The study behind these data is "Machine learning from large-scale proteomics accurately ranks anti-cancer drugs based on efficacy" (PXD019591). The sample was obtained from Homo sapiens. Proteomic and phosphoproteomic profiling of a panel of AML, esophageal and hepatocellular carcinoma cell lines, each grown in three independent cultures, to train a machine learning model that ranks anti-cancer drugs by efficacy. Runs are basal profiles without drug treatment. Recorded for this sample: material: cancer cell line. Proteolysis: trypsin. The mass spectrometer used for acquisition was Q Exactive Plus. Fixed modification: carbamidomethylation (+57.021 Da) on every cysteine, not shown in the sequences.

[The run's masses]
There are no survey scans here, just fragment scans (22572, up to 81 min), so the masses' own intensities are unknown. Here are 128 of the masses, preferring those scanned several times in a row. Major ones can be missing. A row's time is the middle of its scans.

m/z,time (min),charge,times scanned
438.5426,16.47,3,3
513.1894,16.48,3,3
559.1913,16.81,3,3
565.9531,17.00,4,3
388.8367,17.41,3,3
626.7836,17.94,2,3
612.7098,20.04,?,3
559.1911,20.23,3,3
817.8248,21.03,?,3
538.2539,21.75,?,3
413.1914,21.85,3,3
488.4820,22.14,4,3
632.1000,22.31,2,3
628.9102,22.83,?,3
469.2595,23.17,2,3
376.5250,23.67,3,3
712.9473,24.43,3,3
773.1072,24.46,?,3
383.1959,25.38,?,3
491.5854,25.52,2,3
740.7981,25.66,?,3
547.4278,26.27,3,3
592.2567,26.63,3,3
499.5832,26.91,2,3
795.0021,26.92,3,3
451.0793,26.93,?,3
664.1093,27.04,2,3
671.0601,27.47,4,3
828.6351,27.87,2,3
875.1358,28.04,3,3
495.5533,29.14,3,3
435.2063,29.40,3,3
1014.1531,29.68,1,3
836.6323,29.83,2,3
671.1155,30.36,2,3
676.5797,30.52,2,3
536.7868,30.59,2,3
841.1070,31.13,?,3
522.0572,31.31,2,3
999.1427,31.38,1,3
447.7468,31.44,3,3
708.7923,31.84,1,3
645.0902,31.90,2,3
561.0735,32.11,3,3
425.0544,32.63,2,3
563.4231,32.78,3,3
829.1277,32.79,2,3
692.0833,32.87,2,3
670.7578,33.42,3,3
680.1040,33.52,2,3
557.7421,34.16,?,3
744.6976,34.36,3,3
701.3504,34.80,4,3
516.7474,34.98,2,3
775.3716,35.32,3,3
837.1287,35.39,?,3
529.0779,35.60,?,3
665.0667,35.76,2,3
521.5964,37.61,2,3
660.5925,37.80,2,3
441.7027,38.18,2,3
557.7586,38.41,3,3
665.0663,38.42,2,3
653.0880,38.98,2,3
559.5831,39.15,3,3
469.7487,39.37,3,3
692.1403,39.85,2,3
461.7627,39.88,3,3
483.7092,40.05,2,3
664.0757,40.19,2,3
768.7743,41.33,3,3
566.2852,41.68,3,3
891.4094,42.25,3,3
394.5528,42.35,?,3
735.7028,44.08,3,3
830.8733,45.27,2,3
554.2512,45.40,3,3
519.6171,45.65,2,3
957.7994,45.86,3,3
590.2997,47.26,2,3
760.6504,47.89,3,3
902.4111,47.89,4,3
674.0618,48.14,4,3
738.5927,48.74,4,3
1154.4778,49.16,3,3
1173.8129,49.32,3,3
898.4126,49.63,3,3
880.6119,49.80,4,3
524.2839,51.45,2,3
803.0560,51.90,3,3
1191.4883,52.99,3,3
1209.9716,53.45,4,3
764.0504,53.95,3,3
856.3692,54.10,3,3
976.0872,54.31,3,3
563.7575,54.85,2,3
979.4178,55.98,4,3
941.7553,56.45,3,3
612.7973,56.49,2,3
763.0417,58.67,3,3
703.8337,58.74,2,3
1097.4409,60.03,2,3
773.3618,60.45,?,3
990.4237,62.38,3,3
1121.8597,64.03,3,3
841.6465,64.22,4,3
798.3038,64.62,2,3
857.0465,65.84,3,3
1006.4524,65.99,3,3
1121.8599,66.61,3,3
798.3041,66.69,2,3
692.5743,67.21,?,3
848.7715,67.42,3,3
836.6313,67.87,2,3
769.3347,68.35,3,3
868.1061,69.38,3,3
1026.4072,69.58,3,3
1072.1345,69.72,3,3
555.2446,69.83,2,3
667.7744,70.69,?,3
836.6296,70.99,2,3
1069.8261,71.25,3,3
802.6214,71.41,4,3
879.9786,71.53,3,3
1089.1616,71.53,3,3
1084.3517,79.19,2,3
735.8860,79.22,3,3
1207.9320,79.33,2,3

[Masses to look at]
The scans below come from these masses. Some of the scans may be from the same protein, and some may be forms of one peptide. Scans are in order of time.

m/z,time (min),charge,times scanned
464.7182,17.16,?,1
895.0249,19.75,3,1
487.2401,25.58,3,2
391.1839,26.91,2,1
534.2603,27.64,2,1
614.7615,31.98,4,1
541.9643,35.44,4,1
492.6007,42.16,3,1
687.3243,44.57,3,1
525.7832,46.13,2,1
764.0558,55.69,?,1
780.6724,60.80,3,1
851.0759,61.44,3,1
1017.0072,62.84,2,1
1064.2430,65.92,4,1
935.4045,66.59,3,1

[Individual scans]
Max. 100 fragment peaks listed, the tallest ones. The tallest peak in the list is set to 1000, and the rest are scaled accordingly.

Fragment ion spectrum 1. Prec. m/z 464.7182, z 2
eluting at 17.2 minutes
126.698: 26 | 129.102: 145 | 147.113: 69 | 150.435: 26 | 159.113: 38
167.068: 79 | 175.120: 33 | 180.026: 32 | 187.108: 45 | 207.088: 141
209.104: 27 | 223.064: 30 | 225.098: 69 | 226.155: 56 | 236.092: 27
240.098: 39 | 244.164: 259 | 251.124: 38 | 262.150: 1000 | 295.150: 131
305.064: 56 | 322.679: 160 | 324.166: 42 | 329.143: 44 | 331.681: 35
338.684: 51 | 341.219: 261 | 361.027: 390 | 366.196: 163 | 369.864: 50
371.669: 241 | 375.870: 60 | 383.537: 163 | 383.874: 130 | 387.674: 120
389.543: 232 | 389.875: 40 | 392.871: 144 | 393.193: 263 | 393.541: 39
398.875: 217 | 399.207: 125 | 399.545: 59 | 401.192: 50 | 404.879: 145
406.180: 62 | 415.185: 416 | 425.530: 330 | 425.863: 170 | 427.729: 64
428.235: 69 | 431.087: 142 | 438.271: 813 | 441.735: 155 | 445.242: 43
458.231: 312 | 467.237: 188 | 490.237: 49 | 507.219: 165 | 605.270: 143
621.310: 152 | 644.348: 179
Peak identities: 147.113: y1 +K | 244.164: y2 +P | 341.219: y3 +P | 438.271: y4 +P | 605.270: y5 +S(ph) | 371.669: y6++ +H | 415.185: y7++ +S | 187.108: b2 +VS | 324.166: b3 +H | 129.102: y1-H2O | 226.155: y2-H2O | 644.348: y6-H3PO4 | 322.679: y6-H3PO4++ | 366.196: y7-H3PO4++ | 406.180: y7-H2O++ | 393.193: b4-H3PO4 | 490.237: b5-H3PO4 | 159.113: a2
Potential peptides:
1) VSHS(ph)PPPK [secure, 99%]
Protein: Serine/arginine repetitive matrix protein 1 (SRRM1, Q8IYB3)

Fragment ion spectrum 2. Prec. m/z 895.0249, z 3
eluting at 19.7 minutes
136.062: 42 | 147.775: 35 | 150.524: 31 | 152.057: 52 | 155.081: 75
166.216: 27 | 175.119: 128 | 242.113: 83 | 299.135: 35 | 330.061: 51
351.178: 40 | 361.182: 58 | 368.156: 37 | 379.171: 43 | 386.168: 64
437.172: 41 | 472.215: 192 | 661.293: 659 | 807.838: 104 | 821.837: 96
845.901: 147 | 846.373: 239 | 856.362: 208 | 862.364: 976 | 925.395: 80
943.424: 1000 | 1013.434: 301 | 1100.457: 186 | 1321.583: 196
Peak identities: 175.119: y1 +R | 361.182: y3 +GE | 155.081: b2 +PG | 242.113: b3 +S | 299.135: b4 +G | 386.168: b5 +S | 821.837: b19++ | 846.373: y9-H3PO4 | 943.424: y10-H3PO4 | 472.215: y10-H3PO4++ | 1321.583: y14-H3PO4 | 661.293: y14-H3PO4++ | 1013.434: y22-H3PO4++ | 1100.457: y24-H3PO4++ | 368.156: b5-H2O | 862.364: parent-H3PO4+++ | 379.171: internal PGSH
Potential peptides:
1) PGSGSSSGSSNSGSQPGSHPGSQS(ph)GSGER [outside chance, 35%]
2) PGSGSSSGSSNSGSQPGSHPGS(ph)QSGSGER [outside chance, 30%]
3) PGSGSSSGSSNSGSQPGSHPGSQSGS(ph)GER [outside chance, 25%]
Protein: Mitogen-activated protein kinase kinase kinase kinase 4 (MAP4K4, O95819)

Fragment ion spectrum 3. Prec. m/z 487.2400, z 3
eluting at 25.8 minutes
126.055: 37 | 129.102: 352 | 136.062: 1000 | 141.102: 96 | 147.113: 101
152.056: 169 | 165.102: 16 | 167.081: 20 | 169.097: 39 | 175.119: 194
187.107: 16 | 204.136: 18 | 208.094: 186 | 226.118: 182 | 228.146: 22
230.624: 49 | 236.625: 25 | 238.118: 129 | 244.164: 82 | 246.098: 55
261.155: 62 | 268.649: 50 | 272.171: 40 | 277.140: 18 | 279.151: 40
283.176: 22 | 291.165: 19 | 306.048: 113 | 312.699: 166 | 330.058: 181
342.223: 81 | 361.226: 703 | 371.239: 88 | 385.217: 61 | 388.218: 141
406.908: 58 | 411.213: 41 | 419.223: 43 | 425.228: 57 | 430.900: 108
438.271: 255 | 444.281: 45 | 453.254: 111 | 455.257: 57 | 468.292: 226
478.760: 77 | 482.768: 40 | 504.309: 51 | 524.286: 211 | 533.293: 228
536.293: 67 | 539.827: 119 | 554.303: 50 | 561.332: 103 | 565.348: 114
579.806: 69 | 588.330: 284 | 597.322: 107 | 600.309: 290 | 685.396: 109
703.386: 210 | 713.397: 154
Peak identities: nothing assigned
Potential peptides: unidentified

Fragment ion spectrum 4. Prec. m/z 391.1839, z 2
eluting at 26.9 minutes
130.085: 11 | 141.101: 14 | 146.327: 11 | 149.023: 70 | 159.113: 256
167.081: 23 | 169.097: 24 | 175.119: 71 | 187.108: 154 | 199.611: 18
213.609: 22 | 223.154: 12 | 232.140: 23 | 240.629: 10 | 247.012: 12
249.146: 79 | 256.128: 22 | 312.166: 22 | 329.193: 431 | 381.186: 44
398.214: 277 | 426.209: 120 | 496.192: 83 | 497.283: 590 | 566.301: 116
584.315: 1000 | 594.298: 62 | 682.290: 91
Peak identities: 175.119: y1 +R | 232.140: y2 +G | 329.193: y3 +P | 496.192: y4 +S(ph) | 682.290: y6 +SV | 187.108: b2 +VS | 312.166: y3-NH3 | 398.214: y4-H3PO4 | 199.611: y4-H3PO4++ | 497.283: y5-H3PO4 | 249.146: y5-H3PO4++ | 584.315: y6-H3PO4 | 169.097: b2-H2O | 159.113: a2
Potential peptides:
1) VSVS(ph)PGR [secure, 99%]
Protein: Serine/arginine repetitive matrix protein 1 (SRRM1, Q8IYB3)

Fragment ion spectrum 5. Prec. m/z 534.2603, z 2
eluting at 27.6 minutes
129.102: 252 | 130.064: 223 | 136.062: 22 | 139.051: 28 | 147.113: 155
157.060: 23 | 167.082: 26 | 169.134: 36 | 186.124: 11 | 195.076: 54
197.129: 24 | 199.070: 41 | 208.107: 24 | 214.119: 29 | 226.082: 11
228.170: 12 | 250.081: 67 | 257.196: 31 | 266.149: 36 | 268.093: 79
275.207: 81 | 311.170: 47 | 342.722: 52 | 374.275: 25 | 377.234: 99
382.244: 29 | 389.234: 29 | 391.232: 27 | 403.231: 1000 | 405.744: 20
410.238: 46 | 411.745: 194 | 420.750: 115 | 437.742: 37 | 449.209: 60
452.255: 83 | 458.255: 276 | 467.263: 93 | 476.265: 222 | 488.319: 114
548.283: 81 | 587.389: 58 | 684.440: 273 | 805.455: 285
Peak identities: 147.113: y1 +K | 275.207: y2 +K | 374.275: y3 +V | 488.319: y4 +N | 587.389: y5 +V | 684.440: y6 +P | 342.722: y6++ | 129.102: y1-H2O | 257.196: y2-H2O | 377.234: y7-H3PO4++ | 420.750: y8-H3PO4++ | 199.070: b2-H2O | 311.170: internal PVN | 410.238: internal PVNV
Potential peptides:
1) (ac)-SSS(ph)PVNVKK [probable, 95%]
Protein: Heterogeneous nuclear ribonucleoprotein U (HNRNPU, Q00839)

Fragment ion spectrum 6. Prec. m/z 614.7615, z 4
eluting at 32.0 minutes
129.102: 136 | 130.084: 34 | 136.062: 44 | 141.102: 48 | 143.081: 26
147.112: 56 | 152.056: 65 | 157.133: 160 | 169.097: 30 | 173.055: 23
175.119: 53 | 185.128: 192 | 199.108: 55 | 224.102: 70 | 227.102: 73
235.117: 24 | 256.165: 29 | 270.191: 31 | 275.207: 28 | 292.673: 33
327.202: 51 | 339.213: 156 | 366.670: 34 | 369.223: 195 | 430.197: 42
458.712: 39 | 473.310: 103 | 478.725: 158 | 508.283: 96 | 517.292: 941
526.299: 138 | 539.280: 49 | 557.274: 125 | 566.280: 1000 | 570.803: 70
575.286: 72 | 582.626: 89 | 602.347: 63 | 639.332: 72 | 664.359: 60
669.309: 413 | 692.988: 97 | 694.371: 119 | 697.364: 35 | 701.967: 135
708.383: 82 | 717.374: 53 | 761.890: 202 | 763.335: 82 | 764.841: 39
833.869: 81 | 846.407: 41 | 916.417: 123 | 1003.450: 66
Peak identities: 147.112: y1 +K | 275.207: y2 +K | 473.310: y4 +PT | 602.347: y5 +E | 717.374: y6 +D | 185.128: b2 +IA | 256.165: b3 +A | 129.102: y1-H2O | 130.084: y1-NH3 | 292.673: y5-H2O++ | 157.133: a2
Potential peptides:
1) IAAPELHKGDS(ph)DS(ph)EEDEPTKK [probable, 90%]
Protein: Proline-rich protein PRCC (PRCC, Q92733)

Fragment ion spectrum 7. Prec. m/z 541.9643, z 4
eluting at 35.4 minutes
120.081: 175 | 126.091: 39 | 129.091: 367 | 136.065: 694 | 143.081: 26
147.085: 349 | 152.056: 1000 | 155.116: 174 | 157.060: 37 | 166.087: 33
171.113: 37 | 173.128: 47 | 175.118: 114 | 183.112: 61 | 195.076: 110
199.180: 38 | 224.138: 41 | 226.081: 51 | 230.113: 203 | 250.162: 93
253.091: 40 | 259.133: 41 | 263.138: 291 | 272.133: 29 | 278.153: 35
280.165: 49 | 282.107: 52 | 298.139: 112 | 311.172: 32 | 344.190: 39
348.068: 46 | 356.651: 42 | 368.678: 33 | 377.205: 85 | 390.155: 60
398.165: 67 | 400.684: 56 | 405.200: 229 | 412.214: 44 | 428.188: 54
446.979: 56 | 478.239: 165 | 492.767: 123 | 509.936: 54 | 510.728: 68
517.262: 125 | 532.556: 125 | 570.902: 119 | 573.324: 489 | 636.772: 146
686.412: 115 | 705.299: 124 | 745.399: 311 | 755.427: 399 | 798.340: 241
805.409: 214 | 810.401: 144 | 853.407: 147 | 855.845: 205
Peak identities: 166.087: y1 +F | 263.138: y2 +P | 400.684: y6++ | 510.728: y8++ +GY | 636.772: y10++ +HD | 705.299: y11++ +H | 798.340: y13++ +GE | 532.556: y13+++ | 855.845: y14++ +D | 570.902: y14+++ | 157.060: b2-H3PO4 | 398.165: b8-H3PO4++ | 120.081: F immonium
Potential peptides:
1) SS(ph)SLDGEHHDGYHRDEPF [uncertain, 45%]
2) S(ph)SSLDGEHHDGYHRDEPF [uncertain, 40%]
3) SSS(ph)LDGEHHDGYHRDEPF [outside chance, 10%]
Protein: pre-mRNA 3' end processing protein WDR33 (WDR33, Q9C0J8)

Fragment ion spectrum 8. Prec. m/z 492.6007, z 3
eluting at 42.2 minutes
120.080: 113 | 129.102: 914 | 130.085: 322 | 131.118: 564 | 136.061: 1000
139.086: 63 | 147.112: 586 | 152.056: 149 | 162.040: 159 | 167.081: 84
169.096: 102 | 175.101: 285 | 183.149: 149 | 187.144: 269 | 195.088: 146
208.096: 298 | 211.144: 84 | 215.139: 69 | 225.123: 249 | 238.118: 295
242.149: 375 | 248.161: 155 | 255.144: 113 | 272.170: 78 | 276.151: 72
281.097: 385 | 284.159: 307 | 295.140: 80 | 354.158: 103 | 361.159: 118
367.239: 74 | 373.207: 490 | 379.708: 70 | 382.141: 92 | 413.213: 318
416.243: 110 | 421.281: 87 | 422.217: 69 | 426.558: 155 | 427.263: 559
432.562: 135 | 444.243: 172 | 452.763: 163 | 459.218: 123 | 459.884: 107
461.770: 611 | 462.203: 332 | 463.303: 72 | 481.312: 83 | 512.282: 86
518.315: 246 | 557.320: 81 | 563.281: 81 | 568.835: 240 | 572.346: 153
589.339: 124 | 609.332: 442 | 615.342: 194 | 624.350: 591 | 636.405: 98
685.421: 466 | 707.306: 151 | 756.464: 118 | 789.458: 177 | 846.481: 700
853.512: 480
Peak identities: 147.112: y1 +K | 276.151: y2 +E | 373.207: y3 +P | 444.243: y4 +A | 685.421: y6 +LK | 756.464: y7 +A | 853.512: y8 +P | 427.263: y8++ | 242.149: b2 +LQ | 129.102: y1-H2O | 130.085: y1-NH3 | 461.770: y9-H3PO4++ | 518.315: y10-H3PO4++ | 568.835: y11-H3PO4++ | 225.123: b2-NH3 | 481.312: internal PALKA
Potential peptides:
1) LQTLS(ph)PALKAPEK [secure, 99%]
Protein: Origin recognition complex subunit 1 (ORC1, Q13415)

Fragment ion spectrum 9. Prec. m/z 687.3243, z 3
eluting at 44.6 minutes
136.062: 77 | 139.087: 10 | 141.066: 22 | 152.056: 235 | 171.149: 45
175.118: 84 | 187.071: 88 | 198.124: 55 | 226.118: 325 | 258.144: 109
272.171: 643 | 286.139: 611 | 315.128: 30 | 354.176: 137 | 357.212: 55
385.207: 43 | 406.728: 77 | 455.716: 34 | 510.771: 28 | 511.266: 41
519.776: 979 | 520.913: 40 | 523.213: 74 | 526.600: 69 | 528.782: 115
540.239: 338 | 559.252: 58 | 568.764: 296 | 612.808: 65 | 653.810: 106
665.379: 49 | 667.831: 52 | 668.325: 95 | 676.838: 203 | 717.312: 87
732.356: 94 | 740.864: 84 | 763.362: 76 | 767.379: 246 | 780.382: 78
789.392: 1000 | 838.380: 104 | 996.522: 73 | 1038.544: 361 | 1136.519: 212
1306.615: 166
Peak identities: 175.118: y1 +R | 272.171: y2 +P | 763.362: y6 | 455.716: y7++ +F | 1136.519: y9 +PE | 568.764: y9++ | 838.380: y14++ | 187.071: b2 +AD | 286.139: b3 +V | 385.207: b4 +V | 665.379: y6-H3PO4 | 406.728: y7-H3PO4++ | 1038.544: y9-H3PO4 | 519.776: y9-H3PO4++ | 612.808: y11-H3PO4++ | 676.838: y12-H3PO4++ | 717.312: y12-NH3++ | 740.864: y13-H3PO4++ | 789.392: y14-H3PO4++ | 258.144: a3 | 357.212: a4 | 198.124: internal PQ-CO | 226.118: internal PQ | 315.128: internal QAD | 354.176: internal PQQ | 540.239: internal PQQAD
Potential peptides:
1) ADVVPQQADPEFPRAS(ph)PR [secure, 99%]
Protein: Calmodulin-regulated spectrin-associated protein 1 (CAMSAP1, Q5T5Y3)

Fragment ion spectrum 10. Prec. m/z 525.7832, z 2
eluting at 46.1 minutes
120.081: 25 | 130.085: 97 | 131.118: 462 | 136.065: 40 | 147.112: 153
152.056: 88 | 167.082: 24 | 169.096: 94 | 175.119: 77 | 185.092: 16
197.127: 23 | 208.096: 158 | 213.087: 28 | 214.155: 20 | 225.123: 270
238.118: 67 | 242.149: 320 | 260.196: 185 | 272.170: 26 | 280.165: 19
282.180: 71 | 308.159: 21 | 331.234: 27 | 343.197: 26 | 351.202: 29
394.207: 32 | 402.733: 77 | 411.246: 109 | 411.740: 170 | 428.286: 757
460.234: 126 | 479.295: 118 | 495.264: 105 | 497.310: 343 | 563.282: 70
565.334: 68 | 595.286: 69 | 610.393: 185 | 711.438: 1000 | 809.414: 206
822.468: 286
Compared with scan 8, this peptide measures about 425.23 Da lighter. The peaks in common include that scan's b2 and y1. Moved by the same mass: that scan's y6 to 260.196 (y2 here), y7 to 331.234 (y3 here), y8 to 428.286 (y4 here).
Peak identities: 147.112: y1 +K | 260.196: y2 +L | 331.234: y3 +A | 428.286: y4 +P | 595.286: y5 +S(ph) | 809.414: y7 +TL | 242.149: b2 +LQ | 343.197: b3 +T | 130.085: y1-NH3 | 497.310: y5-H3PO4 | 610.393: y6-H3PO4 | 711.438: y7-H3PO4 | 460.234: y8-H2O++ | 225.123: b2-NH3 | 214.155: a2 | 169.096: internal PA | 282.180: internal PAL
Potential peptides:
1) LQTLS(ph)PALK [secure, 99%]
Protein: Origin recognition complex subunit 1 (ORC1, Q13415)

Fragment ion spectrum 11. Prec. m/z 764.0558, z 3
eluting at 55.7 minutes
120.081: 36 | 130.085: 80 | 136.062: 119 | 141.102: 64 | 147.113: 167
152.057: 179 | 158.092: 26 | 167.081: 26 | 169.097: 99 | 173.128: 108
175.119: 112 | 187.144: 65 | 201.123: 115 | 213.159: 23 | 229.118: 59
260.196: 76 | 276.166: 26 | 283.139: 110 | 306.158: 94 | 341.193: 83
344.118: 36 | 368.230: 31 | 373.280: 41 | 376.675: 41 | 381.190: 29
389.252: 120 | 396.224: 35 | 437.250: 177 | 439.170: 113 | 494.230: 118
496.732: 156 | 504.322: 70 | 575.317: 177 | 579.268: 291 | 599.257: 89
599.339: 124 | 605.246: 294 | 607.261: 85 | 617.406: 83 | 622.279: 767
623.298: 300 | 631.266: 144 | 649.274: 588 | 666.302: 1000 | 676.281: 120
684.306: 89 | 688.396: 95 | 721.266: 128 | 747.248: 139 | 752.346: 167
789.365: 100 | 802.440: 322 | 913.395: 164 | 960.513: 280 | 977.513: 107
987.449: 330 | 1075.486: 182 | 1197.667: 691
Peak identities: 175.119: y1 +R | 276.166: y2 +T | 389.252: y3 +L | 575.317: y5 +AD | 688.396: y6 +L | 802.440: y7 +N | 1197.667: y11 | 599.339: y11++ | 439.170: b3 +TRT(ph) | 607.261: b5 +PA | 496.732: b9++ | 158.092: y1-NH3 | 341.193: b3-H3PO4 | 676.281: b6-H2O | 789.365: b7-H2O | 1075.486: b10-H2O | 579.268: a5 | 283.139: internal PAN | 396.224: internal PANI
Potential peptides:
1) TRT(ph)PASINATPANINLADLTR [favoured, 80%]
2) T(ph)RTPASINATPANINLADLTR [outside chance, 15%]
Protein: Transcription elongation factor SPT6 (SUPT6H, Q7KZ85)

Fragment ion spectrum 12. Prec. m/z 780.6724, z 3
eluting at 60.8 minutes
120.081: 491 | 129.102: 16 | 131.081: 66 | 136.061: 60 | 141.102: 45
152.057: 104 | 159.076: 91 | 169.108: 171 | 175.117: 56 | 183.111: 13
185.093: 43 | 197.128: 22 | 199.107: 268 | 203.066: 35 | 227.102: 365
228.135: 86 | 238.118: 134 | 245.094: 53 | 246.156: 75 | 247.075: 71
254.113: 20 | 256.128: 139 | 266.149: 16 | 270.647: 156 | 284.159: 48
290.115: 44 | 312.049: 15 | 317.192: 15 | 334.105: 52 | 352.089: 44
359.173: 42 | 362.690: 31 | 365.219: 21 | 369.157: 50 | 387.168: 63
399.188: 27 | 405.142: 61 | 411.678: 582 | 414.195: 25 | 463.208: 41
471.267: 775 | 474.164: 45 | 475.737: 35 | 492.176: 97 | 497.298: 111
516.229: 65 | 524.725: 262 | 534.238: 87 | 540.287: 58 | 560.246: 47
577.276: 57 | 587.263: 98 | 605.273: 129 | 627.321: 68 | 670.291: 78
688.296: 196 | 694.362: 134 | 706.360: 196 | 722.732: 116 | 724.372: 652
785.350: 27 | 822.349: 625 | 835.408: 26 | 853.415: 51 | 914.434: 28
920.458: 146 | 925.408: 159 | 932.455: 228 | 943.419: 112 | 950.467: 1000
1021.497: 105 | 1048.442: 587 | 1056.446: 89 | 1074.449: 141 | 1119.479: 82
Peak identities: 175.117: y1 +R | 246.156: y2 +A | 317.192: y3 +A | 471.267: y5 +PG | 822.349: y8 +PSS(ph) | 411.678: y8++ | 1048.442: y10 +PE | 524.725: y10++ | 1119.479: y11 +A | 560.246: y11++ | 159.076: b2 +SA | 290.115: b3 +M | 405.142: b4 +D | 492.176: b5 +S | 688.296: b7 +PV | 785.350: b8 +P | 943.419: b10 +AS | 1074.449: b11 +M | 540.287: y6-H3PO4 | 270.647: y6-H3PO4++ | 627.321: y7-H3PO4 | 724.372: y8-H3PO4 | 362.690: y8-H3PO4++ | 853.415: y9-H3PO4 | 950.467: y10-H3PO4 | 475.737: y10-H3PO4++ | 1021.497: y11-H3PO4 | 474.164: b5-H2O | 670.291: b7-H2O | 925.408: b10-H2O | 1056.446: b11-H2O | 131.081: a2 | 185.093: internal SP | 197.128: internal PV | 199.107: internal PE-CO | 203.066: internal DS | 227.102: internal PE | 238.118: internal PAS-H2O | 247.075: internal MD | 256.128: internal PAS | 266.149: internal SPV-H2O | 284.159: internal SPV | 334.105: internal MDS | 352.089: internal PSS(ph) | 365.219: internal PVPA | 387.168: internal PASM | 399.188: internal DSPV | 534.238: internal PASMF | 605.273: internal PASMFA | 120.081: F immonium
Potential peptides:
1) SAMDSPVPASMFAPEPSS(ph)PGAAR [secure, 98%]
Protein: GTP-binding protein 1 (GTPBP1, O00178)

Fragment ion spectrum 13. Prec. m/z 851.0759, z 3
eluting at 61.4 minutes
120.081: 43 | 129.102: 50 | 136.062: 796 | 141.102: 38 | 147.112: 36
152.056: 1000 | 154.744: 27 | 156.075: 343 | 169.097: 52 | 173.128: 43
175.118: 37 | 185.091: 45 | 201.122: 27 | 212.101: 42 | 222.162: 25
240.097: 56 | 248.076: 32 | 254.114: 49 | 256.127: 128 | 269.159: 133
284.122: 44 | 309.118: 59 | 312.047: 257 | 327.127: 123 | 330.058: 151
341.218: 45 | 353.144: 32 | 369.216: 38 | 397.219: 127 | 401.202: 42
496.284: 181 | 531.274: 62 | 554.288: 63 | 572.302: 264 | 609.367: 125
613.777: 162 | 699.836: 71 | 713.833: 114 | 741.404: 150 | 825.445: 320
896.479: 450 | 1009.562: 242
Peak identities: 156.075: y1 +H | 269.159: y2 +L | 397.219: y3 +Q | 496.284: y4 +V | 609.367: y5 +L | 825.445: y7 +SE | 896.479: y8 +A | 1009.562: y9 +L | 240.097: b2-H2O | 327.127: b3-H3PO4 | 256.127: internal PAS | 284.122: internal DPA | 341.218: internal LVQ | 401.202: internal LASE
Potential peptides:
1) EQS(ph)PSQHGKDPASLLASELVQLH [favoured, 65%]
2) EQSPSQHGKDPAS(ph)LLASELVQLH [outside chance, 15%]
3) EQSPS(ph)QHGKDPASLLASELVQLH [outside chance, 5%]
Protein: Calmodulin-regulated spectrin-associated protein 1 (CAMSAP1, Q5T5Y3)

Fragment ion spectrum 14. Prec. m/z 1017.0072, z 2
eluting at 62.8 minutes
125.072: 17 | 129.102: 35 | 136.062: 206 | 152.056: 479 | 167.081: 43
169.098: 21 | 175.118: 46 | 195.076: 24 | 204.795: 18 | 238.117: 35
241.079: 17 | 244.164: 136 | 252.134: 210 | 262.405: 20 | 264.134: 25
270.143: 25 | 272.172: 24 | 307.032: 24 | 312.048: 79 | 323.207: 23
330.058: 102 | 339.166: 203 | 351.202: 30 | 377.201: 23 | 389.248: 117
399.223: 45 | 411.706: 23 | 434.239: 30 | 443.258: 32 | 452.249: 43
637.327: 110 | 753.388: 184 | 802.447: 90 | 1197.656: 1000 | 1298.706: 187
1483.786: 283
Peak identities: 175.118: y1 +R | 389.248: y3 +LT | 802.447: y7 | 1197.656: y11 | 1298.706: y12 +T | 1483.786: y14 +NA | 270.143: b3 +TPA | 252.134: b3-H2O | 339.166: b4-H3PO4 | 452.249: b5-H3PO4 | 637.327: b7-H3PO4 | 169.098: internal PA
Potential peptides:
1) TPAS(ph)INATPANINLADLTR [uncertain, 60%]
2) T(ph)PASINATPANINLADLTR [outside chance, 30%]
Protein: Transcription elongation factor SPT6 (SUPT6H, Q7KZ85)

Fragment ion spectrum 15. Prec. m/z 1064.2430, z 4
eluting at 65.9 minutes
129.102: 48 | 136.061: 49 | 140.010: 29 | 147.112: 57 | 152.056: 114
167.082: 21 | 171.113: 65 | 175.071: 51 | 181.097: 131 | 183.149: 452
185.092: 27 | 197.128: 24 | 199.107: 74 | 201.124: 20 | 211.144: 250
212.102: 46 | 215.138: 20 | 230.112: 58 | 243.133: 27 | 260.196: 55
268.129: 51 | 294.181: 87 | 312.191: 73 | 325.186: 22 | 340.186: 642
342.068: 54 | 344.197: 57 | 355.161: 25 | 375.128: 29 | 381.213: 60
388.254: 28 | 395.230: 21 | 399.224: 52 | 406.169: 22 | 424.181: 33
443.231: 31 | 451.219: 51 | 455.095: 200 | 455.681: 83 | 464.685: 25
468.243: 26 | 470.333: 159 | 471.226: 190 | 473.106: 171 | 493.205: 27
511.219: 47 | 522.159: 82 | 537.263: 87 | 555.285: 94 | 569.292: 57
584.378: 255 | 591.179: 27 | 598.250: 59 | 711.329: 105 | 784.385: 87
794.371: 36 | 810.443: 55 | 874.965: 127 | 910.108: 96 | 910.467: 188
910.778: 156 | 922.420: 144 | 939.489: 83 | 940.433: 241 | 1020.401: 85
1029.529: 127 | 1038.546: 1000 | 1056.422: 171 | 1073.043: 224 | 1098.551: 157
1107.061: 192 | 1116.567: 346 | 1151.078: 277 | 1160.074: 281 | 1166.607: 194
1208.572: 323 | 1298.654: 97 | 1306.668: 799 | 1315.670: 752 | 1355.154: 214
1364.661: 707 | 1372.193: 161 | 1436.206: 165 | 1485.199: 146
Peak identities: 147.112: y1 +K | 260.196: y2 +L | 470.333: y4 +PL | 584.378: y5 +N | 1166.607: y11 | 810.443: y15++ | 874.965: y16++ +E | 939.489: y17++ +E | 1038.546: y19++ +PT | 1364.661: y25++ | 910.108: y25+++ | 175.071: b2 +SS | 342.068: b3 +S(ph) | 1056.422: b10 | 129.102: y1-H2O | 1029.529: y19-H2O++ | 1073.043: y20-H3PO4++ | 1116.567: y21-H3PO4++ | 1160.074: y22-H3PO4++ | 1315.670: y25-H3PO4++ | 522.159: b5-H2O | 212.102: internal GPG | 294.181: internal PTL-H2O | 312.191: internal PTL | 325.186: internal NPL | 340.186: internal PIE | 399.224: internal PTLS | 443.231: internal MPTL | 468.243: internal QPIE | 471.226: internal PIEM
Potential peptides:
1) SSS(ph)PTSSLTQPIEMPTLSSS(ph)PTEERPTVGPGQQDNPLLK [favoured, 75%]
Protein: Lysine-specific demethylase 3B (KDM3B, Q7LBC6), if the peptide is right

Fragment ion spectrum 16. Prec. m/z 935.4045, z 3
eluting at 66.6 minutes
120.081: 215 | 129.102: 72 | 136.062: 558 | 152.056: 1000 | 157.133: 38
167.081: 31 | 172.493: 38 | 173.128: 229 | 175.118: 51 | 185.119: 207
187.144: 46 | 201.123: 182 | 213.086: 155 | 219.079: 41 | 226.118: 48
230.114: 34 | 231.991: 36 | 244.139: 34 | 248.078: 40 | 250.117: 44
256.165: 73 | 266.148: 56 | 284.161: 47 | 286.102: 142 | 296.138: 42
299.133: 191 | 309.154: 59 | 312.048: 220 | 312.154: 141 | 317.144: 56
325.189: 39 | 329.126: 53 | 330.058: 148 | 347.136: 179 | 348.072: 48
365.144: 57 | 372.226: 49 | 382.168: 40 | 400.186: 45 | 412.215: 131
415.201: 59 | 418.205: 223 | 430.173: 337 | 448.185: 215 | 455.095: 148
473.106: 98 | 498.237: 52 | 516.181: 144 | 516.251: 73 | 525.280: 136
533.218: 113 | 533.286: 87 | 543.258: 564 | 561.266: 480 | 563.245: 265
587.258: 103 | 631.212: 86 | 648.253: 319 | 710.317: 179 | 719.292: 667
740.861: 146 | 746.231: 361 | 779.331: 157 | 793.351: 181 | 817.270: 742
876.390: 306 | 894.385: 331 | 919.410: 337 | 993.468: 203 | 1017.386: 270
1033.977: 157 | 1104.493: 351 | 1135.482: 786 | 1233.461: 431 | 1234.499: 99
Peak identities: 175.118: y1 +R | 516.181: y4 +SSS(ph) | 631.212: y5 +D | 746.231: y6 +D | 817.270: y7 +A | 1017.386: y9 +SL | 1233.461: y11 +SE | 219.079: b2 +MS | 347.136: b3 +Q | 448.185: b4 +T | 561.266: b5 +L | 244.139: y2-H3PO4 | 418.205: y4-H3PO4 | 648.253: y6-H3PO4 | 719.292: y7-H3PO4 | 919.410: y9-H3PO4 | 1135.482: y11-H3PO4 | 329.126: b3-H2O | 430.173: b4-H2O | 543.258: b5-H2O | 173.128: internal TV-CO | 201.123: internal TV | 230.114: internal QT | 299.133: internal SQT-H2O | 317.144: internal SQT | 365.144: internal SNY | 563.245: internal PTSNY | 710.317: internal PTSNYF | 120.081: F immonium
Potential peptides:
1) MSQTLPTSNYFTTVSESLADDSSS(ph)R [favoured, 65%]
2) MSQTLPTSNYFTTVSESLADDS(ph)SSR [outside chance, 20%]
3) MSQTLPTSNYFTTVSESLADDSS(ph)SR [outside chance, 10%]
Protein: Lysine-specific demethylase 3B (KDM3B, Q7LBC6)

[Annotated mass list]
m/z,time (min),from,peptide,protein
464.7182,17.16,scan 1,VSHS(ph)PPPK,SRRM1
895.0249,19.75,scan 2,PGSGSSSGSSNSGSQPGSHPGSQS(ph)GSGER (site uncertain),MAP4K4
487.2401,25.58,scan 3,unlabelled,-
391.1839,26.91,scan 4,VSVS(ph)PGR,SRRM1
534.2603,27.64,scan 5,(ac)-SSS(ph)PVNVKK,HNRNPU
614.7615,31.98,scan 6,IAAPELHKGDS(ph)DS(ph)EEDEPTKK,PRCC
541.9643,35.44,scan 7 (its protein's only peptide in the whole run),SS(ph)SLDGEHHDGYHRDEPF (site uncertain),WDR33 (rests on one peptide)
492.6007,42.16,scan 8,LQTLS(ph)PALKAPEK,ORC1
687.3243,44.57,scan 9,ADVVPQQADPEFPRAS(ph)PR,CAMSAP1
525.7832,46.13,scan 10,LQTLS(ph)PALK,ORC1
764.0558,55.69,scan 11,TRT(ph)PASINATPANINLADLTR (site uncertain),SUPT6H
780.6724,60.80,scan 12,SAMDSPVPASMFAPEPSS(ph)PGAAR,GTPBP1
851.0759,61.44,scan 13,EQS(ph)PSQHGKDPASLLASELVQLH (site uncertain),CAMSAP1
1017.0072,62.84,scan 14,TPAS(ph)INATPANINLADLTR (site uncertain),SUPT6H
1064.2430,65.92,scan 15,SSS(ph)PTSSLTQPIEMPTLSSS(ph)PTEERPTVGPGQQDNPLLK (uncertain),"KDM3B, if the peptide is right"
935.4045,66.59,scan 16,MSQTLPTSNYFTTVSESLADDSSS(ph)R (site uncertain),KDM3B

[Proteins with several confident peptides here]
- Scans 1 and 4: 2 peptides of Serine/arginine repetitive matrix protein 1 (SRRM1, Q8IYB3). These scans cover residues 428-434 and 635-642 of its 904 residues.
- Scans 8 and 10: 2 peptides of Origin recognition complex subunit 1 (ORC1, Q13415). These scans cover residues 283-295 of its 861 residues.
- Scans 9 and 13: 2 peptides of Calmodulin-regulated spectrin-associated protein 1 (CAMSAP1, Q5T5Y3). These scans cover residues 548-565 and 860-882 of its 1602 residues.
- Scans 11 and 14: 2 peptides of Transcription elongation factor SPT6 (SUPT6H, Q7KZ85). These scans cover residues 1530-1550 of its 1726 residues.